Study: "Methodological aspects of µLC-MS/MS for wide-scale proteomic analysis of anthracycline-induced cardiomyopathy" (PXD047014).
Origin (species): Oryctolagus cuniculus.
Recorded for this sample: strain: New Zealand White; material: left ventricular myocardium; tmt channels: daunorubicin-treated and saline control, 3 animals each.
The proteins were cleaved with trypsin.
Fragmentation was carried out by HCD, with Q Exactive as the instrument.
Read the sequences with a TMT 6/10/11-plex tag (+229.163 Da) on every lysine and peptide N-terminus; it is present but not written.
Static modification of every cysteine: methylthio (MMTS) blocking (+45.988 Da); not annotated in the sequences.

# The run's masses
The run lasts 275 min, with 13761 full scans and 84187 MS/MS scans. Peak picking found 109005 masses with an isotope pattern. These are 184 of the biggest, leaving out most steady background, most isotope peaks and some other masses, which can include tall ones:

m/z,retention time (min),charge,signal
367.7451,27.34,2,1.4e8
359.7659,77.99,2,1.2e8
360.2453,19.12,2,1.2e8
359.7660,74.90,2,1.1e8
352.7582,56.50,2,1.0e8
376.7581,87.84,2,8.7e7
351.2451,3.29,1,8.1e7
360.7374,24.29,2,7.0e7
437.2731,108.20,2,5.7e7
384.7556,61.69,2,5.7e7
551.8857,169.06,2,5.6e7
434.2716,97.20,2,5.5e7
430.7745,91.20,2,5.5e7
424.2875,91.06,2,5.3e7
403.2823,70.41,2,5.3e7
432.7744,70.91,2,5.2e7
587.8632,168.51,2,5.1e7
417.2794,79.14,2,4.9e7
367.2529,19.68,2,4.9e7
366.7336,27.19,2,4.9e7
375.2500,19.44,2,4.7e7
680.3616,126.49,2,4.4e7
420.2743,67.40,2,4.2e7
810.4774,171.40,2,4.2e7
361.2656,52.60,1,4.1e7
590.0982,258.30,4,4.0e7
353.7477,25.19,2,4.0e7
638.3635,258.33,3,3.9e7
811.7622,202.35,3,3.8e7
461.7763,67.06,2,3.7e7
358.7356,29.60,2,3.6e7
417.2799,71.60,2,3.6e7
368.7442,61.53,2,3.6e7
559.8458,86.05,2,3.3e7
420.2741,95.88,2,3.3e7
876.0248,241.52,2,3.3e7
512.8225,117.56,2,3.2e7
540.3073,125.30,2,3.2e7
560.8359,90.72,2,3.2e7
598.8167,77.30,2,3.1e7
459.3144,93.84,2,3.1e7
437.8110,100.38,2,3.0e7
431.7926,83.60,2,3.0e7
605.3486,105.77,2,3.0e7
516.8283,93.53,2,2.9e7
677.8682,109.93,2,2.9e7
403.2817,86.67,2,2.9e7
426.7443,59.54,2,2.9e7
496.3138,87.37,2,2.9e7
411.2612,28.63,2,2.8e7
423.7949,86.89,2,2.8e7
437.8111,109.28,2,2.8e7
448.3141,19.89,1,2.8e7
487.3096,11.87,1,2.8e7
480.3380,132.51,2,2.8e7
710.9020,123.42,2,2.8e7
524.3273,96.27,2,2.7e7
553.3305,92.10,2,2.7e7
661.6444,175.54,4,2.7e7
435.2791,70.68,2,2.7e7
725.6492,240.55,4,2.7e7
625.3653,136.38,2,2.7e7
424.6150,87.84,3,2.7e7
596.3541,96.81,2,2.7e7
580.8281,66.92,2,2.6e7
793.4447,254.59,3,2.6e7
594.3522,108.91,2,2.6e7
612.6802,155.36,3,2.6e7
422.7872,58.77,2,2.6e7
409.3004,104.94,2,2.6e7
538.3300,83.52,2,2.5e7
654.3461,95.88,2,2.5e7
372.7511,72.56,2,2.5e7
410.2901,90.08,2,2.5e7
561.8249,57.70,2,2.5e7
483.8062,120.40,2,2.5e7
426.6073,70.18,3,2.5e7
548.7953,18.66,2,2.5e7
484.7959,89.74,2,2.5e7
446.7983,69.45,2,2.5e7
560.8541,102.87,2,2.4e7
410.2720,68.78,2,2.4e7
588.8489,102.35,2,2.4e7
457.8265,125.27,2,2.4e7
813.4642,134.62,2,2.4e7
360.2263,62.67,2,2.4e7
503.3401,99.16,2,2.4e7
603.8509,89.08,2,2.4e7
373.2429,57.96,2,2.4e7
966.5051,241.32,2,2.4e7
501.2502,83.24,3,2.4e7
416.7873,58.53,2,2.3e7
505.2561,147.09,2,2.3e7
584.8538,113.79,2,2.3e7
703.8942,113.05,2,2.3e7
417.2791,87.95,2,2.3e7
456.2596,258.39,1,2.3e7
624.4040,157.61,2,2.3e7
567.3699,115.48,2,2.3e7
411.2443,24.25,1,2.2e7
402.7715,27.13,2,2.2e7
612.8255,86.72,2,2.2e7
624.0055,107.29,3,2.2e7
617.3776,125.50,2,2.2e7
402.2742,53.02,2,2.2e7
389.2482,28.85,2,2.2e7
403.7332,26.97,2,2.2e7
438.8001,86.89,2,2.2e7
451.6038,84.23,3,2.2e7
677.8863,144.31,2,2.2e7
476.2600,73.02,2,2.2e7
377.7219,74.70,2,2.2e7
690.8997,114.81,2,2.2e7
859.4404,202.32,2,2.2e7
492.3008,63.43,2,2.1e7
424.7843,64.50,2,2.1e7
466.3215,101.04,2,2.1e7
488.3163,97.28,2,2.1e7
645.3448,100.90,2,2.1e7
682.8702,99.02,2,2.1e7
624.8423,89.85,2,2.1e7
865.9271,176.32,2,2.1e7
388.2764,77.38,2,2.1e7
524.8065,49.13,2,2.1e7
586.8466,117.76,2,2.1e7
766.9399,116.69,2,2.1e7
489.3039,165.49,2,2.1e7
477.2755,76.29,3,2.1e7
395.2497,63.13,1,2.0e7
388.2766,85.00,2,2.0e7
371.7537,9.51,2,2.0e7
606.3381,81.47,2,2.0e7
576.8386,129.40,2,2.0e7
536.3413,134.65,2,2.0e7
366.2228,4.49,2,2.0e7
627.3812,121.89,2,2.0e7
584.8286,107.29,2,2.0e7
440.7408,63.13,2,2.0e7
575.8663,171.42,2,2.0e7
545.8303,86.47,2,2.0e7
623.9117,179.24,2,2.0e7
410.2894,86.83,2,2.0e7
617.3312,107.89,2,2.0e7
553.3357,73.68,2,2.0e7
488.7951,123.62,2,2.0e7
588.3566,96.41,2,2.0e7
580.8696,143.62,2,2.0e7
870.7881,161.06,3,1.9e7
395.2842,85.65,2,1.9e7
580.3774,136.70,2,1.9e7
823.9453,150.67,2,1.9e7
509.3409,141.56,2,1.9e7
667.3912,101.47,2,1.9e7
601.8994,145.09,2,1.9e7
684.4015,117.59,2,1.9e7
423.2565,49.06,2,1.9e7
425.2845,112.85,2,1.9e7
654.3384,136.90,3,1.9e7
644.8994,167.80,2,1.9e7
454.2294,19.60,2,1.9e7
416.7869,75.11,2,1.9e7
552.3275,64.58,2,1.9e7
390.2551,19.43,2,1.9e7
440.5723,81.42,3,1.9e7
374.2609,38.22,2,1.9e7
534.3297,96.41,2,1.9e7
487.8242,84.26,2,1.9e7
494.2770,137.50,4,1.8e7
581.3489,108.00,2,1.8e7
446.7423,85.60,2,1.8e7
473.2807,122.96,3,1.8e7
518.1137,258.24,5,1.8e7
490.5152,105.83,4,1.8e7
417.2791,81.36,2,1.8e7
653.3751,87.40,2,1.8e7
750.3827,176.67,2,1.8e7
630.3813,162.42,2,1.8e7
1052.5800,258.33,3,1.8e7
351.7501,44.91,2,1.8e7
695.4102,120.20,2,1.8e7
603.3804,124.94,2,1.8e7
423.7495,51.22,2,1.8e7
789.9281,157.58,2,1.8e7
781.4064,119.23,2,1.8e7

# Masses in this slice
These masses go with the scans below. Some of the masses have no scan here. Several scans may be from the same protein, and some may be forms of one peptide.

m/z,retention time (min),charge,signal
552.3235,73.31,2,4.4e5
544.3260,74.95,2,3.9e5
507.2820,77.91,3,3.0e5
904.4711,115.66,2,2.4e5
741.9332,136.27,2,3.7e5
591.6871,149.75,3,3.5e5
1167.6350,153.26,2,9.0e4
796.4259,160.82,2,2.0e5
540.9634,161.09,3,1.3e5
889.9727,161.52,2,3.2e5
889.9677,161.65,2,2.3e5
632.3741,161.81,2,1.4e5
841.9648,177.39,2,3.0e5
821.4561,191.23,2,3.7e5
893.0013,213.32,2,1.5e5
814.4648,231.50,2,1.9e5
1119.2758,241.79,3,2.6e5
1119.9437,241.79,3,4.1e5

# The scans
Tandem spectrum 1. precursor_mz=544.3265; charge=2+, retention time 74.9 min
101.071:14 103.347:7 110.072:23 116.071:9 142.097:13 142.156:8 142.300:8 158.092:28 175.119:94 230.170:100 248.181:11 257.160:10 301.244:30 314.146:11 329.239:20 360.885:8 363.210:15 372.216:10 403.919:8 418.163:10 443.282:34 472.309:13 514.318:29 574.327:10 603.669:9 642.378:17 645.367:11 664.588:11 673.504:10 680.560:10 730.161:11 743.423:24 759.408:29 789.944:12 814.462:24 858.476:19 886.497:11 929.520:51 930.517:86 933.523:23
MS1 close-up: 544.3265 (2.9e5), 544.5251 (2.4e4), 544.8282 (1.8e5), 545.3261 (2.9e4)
Fragment annotation:
175.119,y1 +R
574.327,y5
645.367,y6 +A
759.408,y7 +N
329.239,b1 +V
443.282,b2 +N
514.318,b3 +A
642.378,b4 +Q
743.423,b5 +T
814.462,b6 +A
158.092,y1-NH3
257.160,y2-NH3
301.244,a1
314.146,internal NAQ
101.071,immonium Q
230.170,cleaved tag
Leading candidate: VNAQTAVR - 0.99

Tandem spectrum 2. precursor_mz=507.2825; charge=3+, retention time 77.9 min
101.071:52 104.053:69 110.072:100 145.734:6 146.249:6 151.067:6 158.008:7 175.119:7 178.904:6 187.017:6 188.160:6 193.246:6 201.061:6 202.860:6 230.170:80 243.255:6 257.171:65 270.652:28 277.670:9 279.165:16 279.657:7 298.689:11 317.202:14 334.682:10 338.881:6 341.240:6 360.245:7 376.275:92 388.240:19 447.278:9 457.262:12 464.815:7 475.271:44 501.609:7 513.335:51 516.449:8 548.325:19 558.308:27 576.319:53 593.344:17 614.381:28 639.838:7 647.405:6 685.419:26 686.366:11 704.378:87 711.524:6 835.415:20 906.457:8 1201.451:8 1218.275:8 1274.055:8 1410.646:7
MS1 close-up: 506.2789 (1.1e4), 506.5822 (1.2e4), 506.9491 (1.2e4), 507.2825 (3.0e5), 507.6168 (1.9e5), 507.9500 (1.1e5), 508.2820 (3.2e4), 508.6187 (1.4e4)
Fragment annotation:
376.275,y1 +K
513.335,y2 +H
257.171,y2(2+)
614.381,y3 +T
685.419,y4 +A
317.202,b1 +S
388.240,b2 +A
475.271,b3 +S
576.319,b4 +T
704.378,b5 +Q
835.415,b6 +M
906.457,b7 +A
298.689,y3-H2O(2+)
457.262,b3-H2O
558.308,b4-H2O
686.366,b5-H2O
360.245,a2
447.278,a3
548.325,a4
501.609,parent-NH3(3+)
101.071,immonium Q
104.053,immonium M
110.072,immonium H
230.170,cleaved tag
Leading candidate: SASTQMATHK - 0.99

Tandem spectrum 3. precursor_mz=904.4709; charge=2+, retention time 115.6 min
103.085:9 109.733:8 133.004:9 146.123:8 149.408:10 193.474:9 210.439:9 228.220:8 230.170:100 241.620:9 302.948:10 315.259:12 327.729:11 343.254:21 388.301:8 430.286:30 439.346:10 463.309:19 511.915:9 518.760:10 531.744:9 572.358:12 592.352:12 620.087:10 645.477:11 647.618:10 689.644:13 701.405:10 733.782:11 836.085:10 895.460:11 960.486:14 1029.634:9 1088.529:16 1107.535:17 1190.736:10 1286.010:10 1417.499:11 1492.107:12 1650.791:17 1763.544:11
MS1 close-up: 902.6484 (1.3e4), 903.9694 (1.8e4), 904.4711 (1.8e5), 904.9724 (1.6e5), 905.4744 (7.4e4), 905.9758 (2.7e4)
Fragment annotation:
463.309,y2 +SK
592.352,y3 +E
1107.535,y7
343.254,b1 +L
430.286,b2 +S
572.358,b4 +AA
701.405,b5 +E
1088.529,b8 +EEE
960.486,y6-H2O
315.259,a1
895.460,parent-H2O(2+)
230.170,cleaved tag
Leading candidate: LSAAEEEEQESK - 0.99

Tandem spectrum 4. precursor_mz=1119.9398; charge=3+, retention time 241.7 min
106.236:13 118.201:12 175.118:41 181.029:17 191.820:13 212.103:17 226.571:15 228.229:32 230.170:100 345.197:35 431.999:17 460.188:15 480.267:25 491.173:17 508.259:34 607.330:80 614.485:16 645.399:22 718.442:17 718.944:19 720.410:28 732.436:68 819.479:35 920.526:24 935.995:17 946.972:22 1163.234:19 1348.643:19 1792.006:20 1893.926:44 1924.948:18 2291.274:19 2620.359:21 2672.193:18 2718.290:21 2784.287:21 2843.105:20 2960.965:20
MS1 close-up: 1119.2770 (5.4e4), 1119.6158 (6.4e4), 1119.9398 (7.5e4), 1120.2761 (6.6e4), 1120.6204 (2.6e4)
Fragment annotation:
175.118,y1 +R
946.972,y17(2+)
345.197,b1 +D
508.259,b2 +Y
607.330,b3 +V
720.410,b4 +I
819.479,b5 +V
920.526,b6 +T
732.436,b8(2+) +WK
480.267,a2
212.103,internal PN
230.170,cleaved tag
Leading candidate: DYVIVTWKPPNTTTESPVIGYFVDR as its M+2 isotope - 0.65; or DYVIVTWKPPN(+0.98)TTTESPVIGYFVDR as its M+1 isotope - 0.25
The extra dalton could be deamidation or an isotope peak.

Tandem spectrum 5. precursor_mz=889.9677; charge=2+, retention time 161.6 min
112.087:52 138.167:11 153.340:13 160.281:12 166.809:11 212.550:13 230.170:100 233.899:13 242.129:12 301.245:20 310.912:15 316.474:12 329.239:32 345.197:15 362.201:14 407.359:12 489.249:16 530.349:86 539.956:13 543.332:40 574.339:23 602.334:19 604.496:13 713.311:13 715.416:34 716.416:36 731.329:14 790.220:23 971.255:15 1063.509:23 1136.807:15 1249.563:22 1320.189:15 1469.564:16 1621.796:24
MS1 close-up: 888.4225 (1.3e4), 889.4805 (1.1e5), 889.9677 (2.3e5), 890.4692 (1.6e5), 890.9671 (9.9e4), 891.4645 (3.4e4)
Fragment annotation:
530.349,y3 +PGK
716.416,y5 +GE
345.197,b1 +D
489.249,b3 +GS
602.334,b4 +L
715.416,b5 +I
1063.509,b8 +CQA
1249.563,b10 +GE
574.339,a4
230.170,cleaved tag
Leading candidate: DGSLICQAGEPGK - 0.99

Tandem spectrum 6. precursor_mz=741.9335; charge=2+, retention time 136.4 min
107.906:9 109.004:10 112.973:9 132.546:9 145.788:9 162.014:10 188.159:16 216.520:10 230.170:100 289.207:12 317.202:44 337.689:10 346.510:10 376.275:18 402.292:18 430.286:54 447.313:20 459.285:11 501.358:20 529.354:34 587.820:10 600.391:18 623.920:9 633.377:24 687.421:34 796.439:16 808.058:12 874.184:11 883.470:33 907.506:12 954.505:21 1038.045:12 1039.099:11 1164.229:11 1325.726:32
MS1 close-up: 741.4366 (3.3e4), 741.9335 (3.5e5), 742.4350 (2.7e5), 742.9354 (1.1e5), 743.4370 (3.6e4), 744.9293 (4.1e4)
Fragment annotation:
376.275,y1 +K
447.313,y2 +A
633.377,y4 +GE
796.439,y5 +Y
883.470,y6 +S
954.505,y7 +A
317.202,b1 +S
430.286,b2 +L
529.354,b3 +V
600.391,b4 +A
687.421,b5 +S
907.506,b7 +YG
289.207,a1
402.292,a2
501.358,a3
230.170,cleaved tag
Leading candidate: SLVASYGEAK - 0.99

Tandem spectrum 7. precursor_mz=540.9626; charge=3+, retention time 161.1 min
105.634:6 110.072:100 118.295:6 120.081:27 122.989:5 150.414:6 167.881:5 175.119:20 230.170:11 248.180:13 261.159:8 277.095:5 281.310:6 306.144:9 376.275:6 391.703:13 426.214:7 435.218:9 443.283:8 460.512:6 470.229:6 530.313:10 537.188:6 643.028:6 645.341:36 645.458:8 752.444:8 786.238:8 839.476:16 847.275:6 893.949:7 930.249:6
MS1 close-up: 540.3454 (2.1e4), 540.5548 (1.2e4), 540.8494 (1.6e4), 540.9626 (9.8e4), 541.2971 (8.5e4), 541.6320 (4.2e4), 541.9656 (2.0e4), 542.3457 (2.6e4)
Fragment annotation:
175.119,y1 +R
752.444,y6
839.476,y7 +S
443.283,b3 +GGV
530.313,b4 +S
645.341,b5 +D
391.703,b6(2+) +H
435.218,b7(2+) +S
426.214,b7-H2O(2+)
261.159,internal FL
306.144,internal SAF
110.072,immonium H
120.081,immonium F
230.170,cleaved tag
Leading candidate: GGVSDHSAFLFVR - 0.99

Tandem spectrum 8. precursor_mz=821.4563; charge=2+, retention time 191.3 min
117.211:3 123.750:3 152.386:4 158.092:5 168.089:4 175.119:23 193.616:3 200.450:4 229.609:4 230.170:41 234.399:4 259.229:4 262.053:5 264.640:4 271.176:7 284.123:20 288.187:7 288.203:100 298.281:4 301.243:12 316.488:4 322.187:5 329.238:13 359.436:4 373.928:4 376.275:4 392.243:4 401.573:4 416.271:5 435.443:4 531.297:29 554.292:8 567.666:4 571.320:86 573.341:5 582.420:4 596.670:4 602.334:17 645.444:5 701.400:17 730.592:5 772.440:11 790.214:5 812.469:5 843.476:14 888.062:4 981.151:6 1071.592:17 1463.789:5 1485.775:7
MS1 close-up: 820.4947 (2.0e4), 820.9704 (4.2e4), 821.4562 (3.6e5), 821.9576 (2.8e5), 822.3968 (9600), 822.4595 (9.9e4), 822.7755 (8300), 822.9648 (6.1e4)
Fragment annotation:
175.119,y1 +R
288.203,y2 +L
571.320,y5 +PAD
329.238,b1 +V
416.271,b2 +S
531.297,b3 +D
602.334,b4 +A
701.400,b5 +V
772.440,b6 +A
843.476,b7 +A
1071.592,b9 +LD
158.092,y1-NH3
271.176,y2-NH3
554.292,y5-NH3
301.243,a1
284.123,internal DPA
230.170,cleaved tag
Leading candidate: VSDAVAALDPADLR - 0.99

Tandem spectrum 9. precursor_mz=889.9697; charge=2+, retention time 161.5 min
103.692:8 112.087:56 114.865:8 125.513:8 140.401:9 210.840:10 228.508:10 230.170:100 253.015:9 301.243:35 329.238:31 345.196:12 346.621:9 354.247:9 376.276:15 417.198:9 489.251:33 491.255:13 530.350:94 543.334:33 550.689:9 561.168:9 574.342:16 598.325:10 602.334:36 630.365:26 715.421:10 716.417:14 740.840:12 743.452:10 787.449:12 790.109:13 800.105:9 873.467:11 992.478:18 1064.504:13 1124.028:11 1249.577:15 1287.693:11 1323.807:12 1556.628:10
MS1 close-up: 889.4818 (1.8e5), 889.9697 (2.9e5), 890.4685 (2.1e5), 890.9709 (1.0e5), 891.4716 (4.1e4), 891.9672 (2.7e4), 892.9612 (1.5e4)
Same precursor as scan 5 and at about the same time. Recurring here: that scan's b1, b3, b4, b5, b10, y3 and y5.
Fragment annotation:
376.276,y1 +K
530.350,y3 +PG
716.417,y5 +GE
787.449,y6 +A
1064.504,y8 +CQ
345.196,b1 +D
489.251,b3 +GS
602.334,b4 +L
715.421,b5 +I
992.478,b7 +CQ
1249.577,b10 +AGE
574.342,a4
230.170,cleaved tag
Leading candidate: DGSLICQAGEPGK - 0.90

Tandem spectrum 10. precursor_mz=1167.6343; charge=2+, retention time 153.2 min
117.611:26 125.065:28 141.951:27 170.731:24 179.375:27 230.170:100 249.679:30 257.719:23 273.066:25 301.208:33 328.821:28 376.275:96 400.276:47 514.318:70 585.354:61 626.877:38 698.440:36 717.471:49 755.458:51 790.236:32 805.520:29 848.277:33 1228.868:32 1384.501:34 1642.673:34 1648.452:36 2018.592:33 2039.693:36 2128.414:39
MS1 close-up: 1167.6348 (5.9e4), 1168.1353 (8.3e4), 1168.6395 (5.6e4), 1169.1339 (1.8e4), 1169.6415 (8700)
Fragment annotation:
376.275,y1 +K
717.471,y4 +EVI
301.208,b1 +A
400.276,b2 +V
514.318,b3 +N
585.354,b4 +A
698.440,b5 +L
755.458,b6 +G
230.170,cleaved tag
Leading candidate: AVNALGTSENSQESEVIK - 0.90

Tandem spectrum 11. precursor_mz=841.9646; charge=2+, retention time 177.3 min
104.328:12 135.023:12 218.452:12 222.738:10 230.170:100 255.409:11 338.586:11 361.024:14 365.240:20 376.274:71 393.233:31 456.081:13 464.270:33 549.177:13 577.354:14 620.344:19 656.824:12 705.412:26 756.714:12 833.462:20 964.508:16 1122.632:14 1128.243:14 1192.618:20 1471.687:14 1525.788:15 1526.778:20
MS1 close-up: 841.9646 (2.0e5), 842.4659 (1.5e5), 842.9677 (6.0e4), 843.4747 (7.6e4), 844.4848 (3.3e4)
Fragment annotation:
376.274,y1 +K
620.344,y3 +ED
393.233,b1 +Y
464.270,b2 +A
577.354,b3 +L
705.412,b4 +Q
964.508,b6 +QM
1192.618,b8 +VE
365.240,a1
230.170,cleaved tag
Leading candidate: YALQQMVEDK - 0.99

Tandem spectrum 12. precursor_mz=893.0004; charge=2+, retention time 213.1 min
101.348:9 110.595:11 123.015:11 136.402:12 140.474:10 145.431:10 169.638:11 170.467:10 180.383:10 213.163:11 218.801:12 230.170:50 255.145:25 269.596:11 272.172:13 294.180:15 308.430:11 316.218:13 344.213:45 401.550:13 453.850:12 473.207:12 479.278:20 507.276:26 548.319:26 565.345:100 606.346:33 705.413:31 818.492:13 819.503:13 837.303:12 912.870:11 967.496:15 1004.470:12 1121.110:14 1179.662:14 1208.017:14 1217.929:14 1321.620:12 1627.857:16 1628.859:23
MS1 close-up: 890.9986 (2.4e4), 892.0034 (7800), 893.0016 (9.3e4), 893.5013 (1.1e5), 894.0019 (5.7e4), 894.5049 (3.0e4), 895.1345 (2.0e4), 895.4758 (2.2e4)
Fragment annotation:
272.172,y2 +PR
565.345,y5 +PPV
967.496,y8 +SWE
344.213,b1 +N
507.276,b2 +Y
606.346,b3 +V
705.413,b4 +V
818.492,b5 +L
255.145,y2-NH3
548.319,y5-NH3
316.218,a1
479.278,a2
294.180,internal PPV
230.170,cleaved tag
Leading candidate: NYVVLSWEPPVPR - 0.99

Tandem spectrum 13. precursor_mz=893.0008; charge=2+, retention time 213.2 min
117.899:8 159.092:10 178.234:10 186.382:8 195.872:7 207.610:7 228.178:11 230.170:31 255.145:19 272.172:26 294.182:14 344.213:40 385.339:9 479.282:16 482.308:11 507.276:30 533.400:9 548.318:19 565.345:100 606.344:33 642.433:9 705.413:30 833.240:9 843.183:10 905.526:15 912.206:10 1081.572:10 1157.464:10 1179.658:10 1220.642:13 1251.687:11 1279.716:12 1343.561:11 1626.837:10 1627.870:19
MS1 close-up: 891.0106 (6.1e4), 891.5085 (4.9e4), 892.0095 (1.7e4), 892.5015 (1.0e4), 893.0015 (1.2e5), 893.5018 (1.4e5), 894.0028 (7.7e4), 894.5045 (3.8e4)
Same precursor as scan 12 and at about the same time. Shared peaks include that scan's b1, b2, b3, b4, y2 and y5.
Fragment annotation:
272.172,y2 +PR
565.345,y5 +PPV
1179.658,y10
344.213,b1 +N
507.276,b2 +Y
606.344,b3 +V
705.413,b4 +V
905.526,b6 +LS
1220.642,b8 +WE
255.145,y2-NH3
548.318,y5-NH3
479.282,a2
294.182,internal PPV
159.092,immonium W
230.170,cleaved tag
Leading candidate: NYVVLSWEPPVPR - 0.99

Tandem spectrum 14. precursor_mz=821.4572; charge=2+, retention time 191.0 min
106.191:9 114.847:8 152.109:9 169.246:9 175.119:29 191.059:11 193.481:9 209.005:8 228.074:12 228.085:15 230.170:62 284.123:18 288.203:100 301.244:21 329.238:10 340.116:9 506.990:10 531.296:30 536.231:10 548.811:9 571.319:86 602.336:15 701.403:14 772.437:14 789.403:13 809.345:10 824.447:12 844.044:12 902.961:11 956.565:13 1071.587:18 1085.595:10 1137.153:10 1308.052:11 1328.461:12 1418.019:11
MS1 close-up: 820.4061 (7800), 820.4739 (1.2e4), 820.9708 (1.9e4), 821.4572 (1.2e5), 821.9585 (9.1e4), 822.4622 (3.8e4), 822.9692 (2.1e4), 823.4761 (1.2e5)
Same precursor as scan 8 and at about the same time. Shared peaks include that scan's b3, b4, b5, b6, b9, y1, y2 and y5.
Fragment annotation:
175.119,y1 +R
288.203,y2 +L
571.319,y5 +PAD
329.238,b1 +V
531.296,b3 +SD
602.336,b4 +A
701.403,b5 +V
772.437,b6 +A
956.565,b8 +AL
1071.587,b9 +D
301.244,a1
284.123,internal DPA
230.170,cleaved tag
Leading candidate: VSDAVAALDPADLR - 0.99

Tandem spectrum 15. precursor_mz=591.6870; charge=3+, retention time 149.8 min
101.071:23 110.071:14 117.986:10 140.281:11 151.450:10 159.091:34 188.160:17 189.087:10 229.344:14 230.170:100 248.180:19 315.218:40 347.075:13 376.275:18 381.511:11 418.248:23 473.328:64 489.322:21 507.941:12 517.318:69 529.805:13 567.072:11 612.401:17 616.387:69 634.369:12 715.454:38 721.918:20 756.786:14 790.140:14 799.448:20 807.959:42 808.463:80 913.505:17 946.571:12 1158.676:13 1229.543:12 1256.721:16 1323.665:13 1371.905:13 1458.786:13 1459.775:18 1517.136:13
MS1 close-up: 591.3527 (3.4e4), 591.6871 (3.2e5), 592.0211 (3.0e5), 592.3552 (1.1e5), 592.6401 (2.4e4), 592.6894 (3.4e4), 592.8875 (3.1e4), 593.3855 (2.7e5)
Fragment annotation:
376.275,y1 +K
473.328,y2 +P
315.218,y3(2+) +R
529.805,y6(2+) +QWD
1256.721,y8 +VV
721.918,y10(2+) +SV
418.248,b2 +TS
517.318,b3 +V
616.387,b4 +V
715.454,b5 +V
612.401,y3-NH3
913.505,y5-NH3
489.322,a3
101.071,immonium Q
159.091,immonium W
230.170,cleaved tag
Leading candidate: TSVVVQWDRPK - 0.99

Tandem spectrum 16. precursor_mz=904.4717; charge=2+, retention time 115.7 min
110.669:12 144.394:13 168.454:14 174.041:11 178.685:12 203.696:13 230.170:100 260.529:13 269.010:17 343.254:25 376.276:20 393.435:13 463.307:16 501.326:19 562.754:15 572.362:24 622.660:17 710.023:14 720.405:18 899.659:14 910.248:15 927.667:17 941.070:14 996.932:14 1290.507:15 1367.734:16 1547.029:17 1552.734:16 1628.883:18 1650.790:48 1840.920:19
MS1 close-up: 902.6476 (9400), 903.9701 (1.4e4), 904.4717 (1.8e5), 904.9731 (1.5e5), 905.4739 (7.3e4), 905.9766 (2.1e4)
The same precursor as scan 3 and at about the same time. The peaks in common include that scan's b1, b4 and y2.
Fragment annotation:
376.276,y1 +K
463.307,y2 +S
720.405,y4 +QE
343.254,b1 +L
501.326,b3 +SA
572.362,b4 +A
230.170,cleaved tag
Leading candidate: LSAAEEEEQESK - 0.99

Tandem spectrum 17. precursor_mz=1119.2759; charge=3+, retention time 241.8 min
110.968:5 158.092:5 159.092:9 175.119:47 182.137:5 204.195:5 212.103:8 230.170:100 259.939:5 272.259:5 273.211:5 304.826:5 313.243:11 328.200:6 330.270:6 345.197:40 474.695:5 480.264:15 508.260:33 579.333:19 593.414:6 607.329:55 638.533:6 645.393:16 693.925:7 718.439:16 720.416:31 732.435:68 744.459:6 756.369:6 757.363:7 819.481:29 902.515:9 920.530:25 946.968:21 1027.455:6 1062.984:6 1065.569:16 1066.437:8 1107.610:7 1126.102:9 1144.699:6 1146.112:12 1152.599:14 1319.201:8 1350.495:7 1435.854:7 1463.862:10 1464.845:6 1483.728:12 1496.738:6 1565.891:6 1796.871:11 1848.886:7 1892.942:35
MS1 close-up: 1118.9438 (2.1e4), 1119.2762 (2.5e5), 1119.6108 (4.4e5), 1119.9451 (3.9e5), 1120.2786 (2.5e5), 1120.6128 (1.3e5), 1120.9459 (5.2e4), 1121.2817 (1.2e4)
Fragment annotation:
175.119,y1 +R
756.369,y6
1065.569,y9 +PVI
1152.599,y10 +S
1483.728,y13 +TTE
1892.942,y17
946.968,y17(2+)
345.197,b1 +D
508.260,b2 +Y
607.329,b3 +V
720.416,b4 +I
819.481,b5 +V
920.530,b6 +T
1463.862,b8 +WK
732.435,b8(2+)
1146.112,b16(2+)
158.092,y1-NH3
902.515,b6-H2O
480.264,a2
579.333,a3
212.103,internal PN
645.393,internal TWK
744.459,internal VTWK
159.092,immonium W
230.170,cleaved tag
Leading candidate: DYVIVTWKPPNTTTESPVIGYFVDR - 0.99

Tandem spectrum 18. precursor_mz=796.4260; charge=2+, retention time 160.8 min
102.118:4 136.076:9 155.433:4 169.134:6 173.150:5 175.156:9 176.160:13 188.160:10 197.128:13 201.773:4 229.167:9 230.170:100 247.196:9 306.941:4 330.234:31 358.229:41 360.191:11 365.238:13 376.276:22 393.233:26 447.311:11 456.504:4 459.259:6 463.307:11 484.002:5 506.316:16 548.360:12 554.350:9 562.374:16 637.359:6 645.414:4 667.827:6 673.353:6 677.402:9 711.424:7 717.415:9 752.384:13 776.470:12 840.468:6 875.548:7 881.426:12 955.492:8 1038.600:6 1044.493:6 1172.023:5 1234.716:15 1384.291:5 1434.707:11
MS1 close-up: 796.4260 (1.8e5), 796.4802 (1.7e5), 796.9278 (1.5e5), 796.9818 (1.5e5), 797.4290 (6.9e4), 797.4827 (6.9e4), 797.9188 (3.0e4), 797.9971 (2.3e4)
Fragment annotation:
376.276,y1 +K
447.311,y2 +A
548.360,y3 +T
711.424,y4 +Y
840.468,y5 +E
955.492,y6 +D
393.233,b1 +Y
506.316,b2 +L
637.359,b3 +M
752.384,b4 +D
881.426,b5 +E
1044.493,b6 +Y
365.238,a1
136.076,immonium Y
230.170,cleaved tag
Leading candidate: YLMDEYTAK - 0.99
Another precursor seems to contribute: QPVYVVDVSK (2+, m/z 796.48): y2 463.307, b3 554.350, y3 562.374, y4 677.402, b4 717.415, y5 776.470, y7 1038.600, y9 1234.716

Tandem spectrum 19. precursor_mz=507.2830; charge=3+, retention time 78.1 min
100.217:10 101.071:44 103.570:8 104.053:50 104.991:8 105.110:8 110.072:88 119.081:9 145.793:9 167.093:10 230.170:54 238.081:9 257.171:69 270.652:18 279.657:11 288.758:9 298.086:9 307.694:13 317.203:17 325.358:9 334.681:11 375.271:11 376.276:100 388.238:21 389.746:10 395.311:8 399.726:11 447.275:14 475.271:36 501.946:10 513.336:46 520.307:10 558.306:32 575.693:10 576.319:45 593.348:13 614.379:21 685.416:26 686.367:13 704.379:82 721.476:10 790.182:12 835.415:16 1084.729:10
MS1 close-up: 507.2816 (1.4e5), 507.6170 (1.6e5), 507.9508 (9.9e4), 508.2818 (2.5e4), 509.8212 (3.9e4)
Same precursor as scan 2 and at about the same time. Shared peaks include scan 2's b4, b5, b6, y1, y2, y2(2+), y3 and y4.
Fragment annotation:
376.276,y1 +K
513.336,y2 +H
257.171,y2(2+)
614.379,y3 +T
307.694,y3(2+)
685.416,y4 +A
317.203,b1 +S
388.238,b2 +A
475.271,b3 +S
576.319,b4 +T
704.379,b5 +Q
835.415,b6 +M
399.726,y5-H2O(2+)
558.306,b4-H2O
686.367,b5-H2O
447.275,a3
101.071,immonium Q
104.053,immonium M
110.072,immonium H
230.170,cleaved tag
Leading candidate: SASTQMATHK - 0.99

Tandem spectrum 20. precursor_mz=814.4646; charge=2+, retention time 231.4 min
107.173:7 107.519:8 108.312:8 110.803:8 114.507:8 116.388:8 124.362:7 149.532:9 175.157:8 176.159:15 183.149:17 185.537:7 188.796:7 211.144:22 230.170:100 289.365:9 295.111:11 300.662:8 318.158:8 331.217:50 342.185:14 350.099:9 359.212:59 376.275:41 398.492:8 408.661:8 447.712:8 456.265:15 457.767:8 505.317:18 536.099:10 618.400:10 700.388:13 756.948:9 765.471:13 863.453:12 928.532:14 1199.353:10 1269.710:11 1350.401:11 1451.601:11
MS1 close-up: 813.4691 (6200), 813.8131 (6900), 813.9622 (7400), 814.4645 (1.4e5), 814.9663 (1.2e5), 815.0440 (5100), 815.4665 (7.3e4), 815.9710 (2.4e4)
Fragment annotation:
376.275,y1 +K
505.317,y2 +E
618.400,y3 +I
765.471,y4 +F
928.532,y5 +Y
1269.710,y8 +PLM
359.212,b1 +E
456.265,b2 +P
700.388,b4 +LM
863.453,b5 +Y
331.217,a1
183.149,internal PL-CO
211.144,internal PL
295.111,internal MY
342.185,internal PLM
230.170,cleaved tag
Leading candidate: EPLMYFIEK - 0.99

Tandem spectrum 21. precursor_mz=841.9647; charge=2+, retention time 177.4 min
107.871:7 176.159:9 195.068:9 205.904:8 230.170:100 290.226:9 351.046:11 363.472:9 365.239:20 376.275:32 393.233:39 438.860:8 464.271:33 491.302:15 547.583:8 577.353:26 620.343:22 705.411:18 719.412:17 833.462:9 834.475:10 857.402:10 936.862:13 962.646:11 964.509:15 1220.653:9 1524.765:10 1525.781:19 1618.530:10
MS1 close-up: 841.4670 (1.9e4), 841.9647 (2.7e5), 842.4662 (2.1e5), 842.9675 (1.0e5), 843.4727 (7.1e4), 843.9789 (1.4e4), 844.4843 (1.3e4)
Same precursor as scan 11 and at about the same time. Recurring here: scan 11's b1, b2, b3, b4, b6, y1 and y3.
Fragment annotation:
376.275,y1 +K
491.302,y2 +D
620.343,y3 +E
719.412,y4 +V
393.233,b1 +Y
464.271,b2 +A
577.353,b3 +L
705.411,b4 +Q
833.462,b5 +Q
964.509,b6 +M
365.239,a1
230.170,cleaved tag
Leading candidate: YALQQMVEDK - 0.99

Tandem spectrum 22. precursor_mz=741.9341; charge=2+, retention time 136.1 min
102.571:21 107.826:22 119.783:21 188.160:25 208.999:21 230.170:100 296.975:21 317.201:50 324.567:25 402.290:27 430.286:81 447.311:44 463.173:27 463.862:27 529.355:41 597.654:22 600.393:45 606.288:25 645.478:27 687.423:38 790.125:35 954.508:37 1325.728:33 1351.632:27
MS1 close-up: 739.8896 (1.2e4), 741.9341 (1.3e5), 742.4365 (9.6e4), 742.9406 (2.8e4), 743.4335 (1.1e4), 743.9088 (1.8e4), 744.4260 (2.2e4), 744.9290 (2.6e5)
The same precursor as scan 6 and at about the same time. The peaks in common include that scan's b1, b2, b3, b4, b5, y2 and y7.
Fragment annotation:
447.311,y2 +AK
954.508,y7
317.201,b1 +S
430.286,b2 +L
529.355,b3 +V
600.393,b4 +A
687.423,b5 +S
402.290,a2
230.170,cleaved tag
Leading candidate: SLVASYGEAK - 0.99

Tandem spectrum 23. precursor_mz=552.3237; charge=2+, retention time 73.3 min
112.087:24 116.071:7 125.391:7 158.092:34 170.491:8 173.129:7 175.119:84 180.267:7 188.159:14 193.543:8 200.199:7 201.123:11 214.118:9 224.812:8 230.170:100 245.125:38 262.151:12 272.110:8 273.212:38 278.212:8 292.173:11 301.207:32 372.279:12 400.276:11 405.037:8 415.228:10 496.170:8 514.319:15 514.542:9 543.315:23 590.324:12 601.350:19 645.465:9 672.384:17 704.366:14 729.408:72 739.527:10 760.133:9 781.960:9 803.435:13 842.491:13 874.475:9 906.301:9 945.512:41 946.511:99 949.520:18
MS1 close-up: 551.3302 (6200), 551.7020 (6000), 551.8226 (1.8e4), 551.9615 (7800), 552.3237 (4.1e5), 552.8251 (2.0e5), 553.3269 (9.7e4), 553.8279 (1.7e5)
Fragment annotation:
175.119,y1 +R
262.151,y2 +S
590.324,y6
704.366,y7 +N
803.435,y8 +V
301.207,b1 +A
400.276,b2 +V
514.319,b3 +N
601.350,b4 +S
672.384,b5 +A
729.408,b6 +G
842.491,b7 +I
158.092,y1-NH3
245.125,y2-NH3
415.228,y4-NH3
273.212,a1
372.279,a2
543.315,parent-H2O(2+)
173.129,internal IS-CO
201.123,internal IS
214.118,internal VN
112.087,immonium R-NH3
230.170,cleaved tag
Leading candidate: AVNSAGISR - 0.99

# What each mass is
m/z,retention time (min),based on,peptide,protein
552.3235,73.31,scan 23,AVNSAGISR,MYOM2
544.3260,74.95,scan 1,VNAQTAVR,MYOM2
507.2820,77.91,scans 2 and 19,SASTQMATHK,MYOM2
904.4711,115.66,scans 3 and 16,LSAAEEEEQESK,MYOM2
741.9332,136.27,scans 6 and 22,SLVASYGEAK,MYOM2
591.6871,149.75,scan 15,TSVVVQWDRPK,MYOM2
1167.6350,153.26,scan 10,AVNALGTSENSQESEVIK,MYOM2
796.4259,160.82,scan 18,YLMDEYTAK,MYOM2
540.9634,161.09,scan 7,GGVSDHSAFLFVR,MYOM2
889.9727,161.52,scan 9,DGSLICQAGEPGK,MYOM2
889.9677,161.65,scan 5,DGSLICQAGEPGK,MYOM2
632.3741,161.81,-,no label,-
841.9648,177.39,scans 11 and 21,YALQQMVEDK,MYOM2
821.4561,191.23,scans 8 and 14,VSDAVAALDPADLR,MYOM2
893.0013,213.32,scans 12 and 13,NYVVLSWEPPVPR,MYOM2
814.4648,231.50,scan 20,EPLMYFIEK,MYOM2
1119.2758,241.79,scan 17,DYVIVTWKPPNTTTESPVIGYFVDR,MYOM2
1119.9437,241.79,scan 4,DYVIVTWKPPNTTTESPVIGYFVDR as its M+2 isotope (uncertain),MYOM2

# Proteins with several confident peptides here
- Scans 1, 2, 3, 4, 5, 6, 7, 8, 9, 10, 11, 12, 13, 14, 15, 16, 17, 18, 19, 20, 21, 22 and 23: 15 peptides of Myomesin 2 (MYOM2, G1T4T6). These scans cover residues 27-35, 47-56, 80-91, 96-105, 134-143, 195-207, 311-323, 347-371, 409-417, 421-434, 475-487, 490-498, 509-516, 576-586 and 636-653 of its 1415 residues.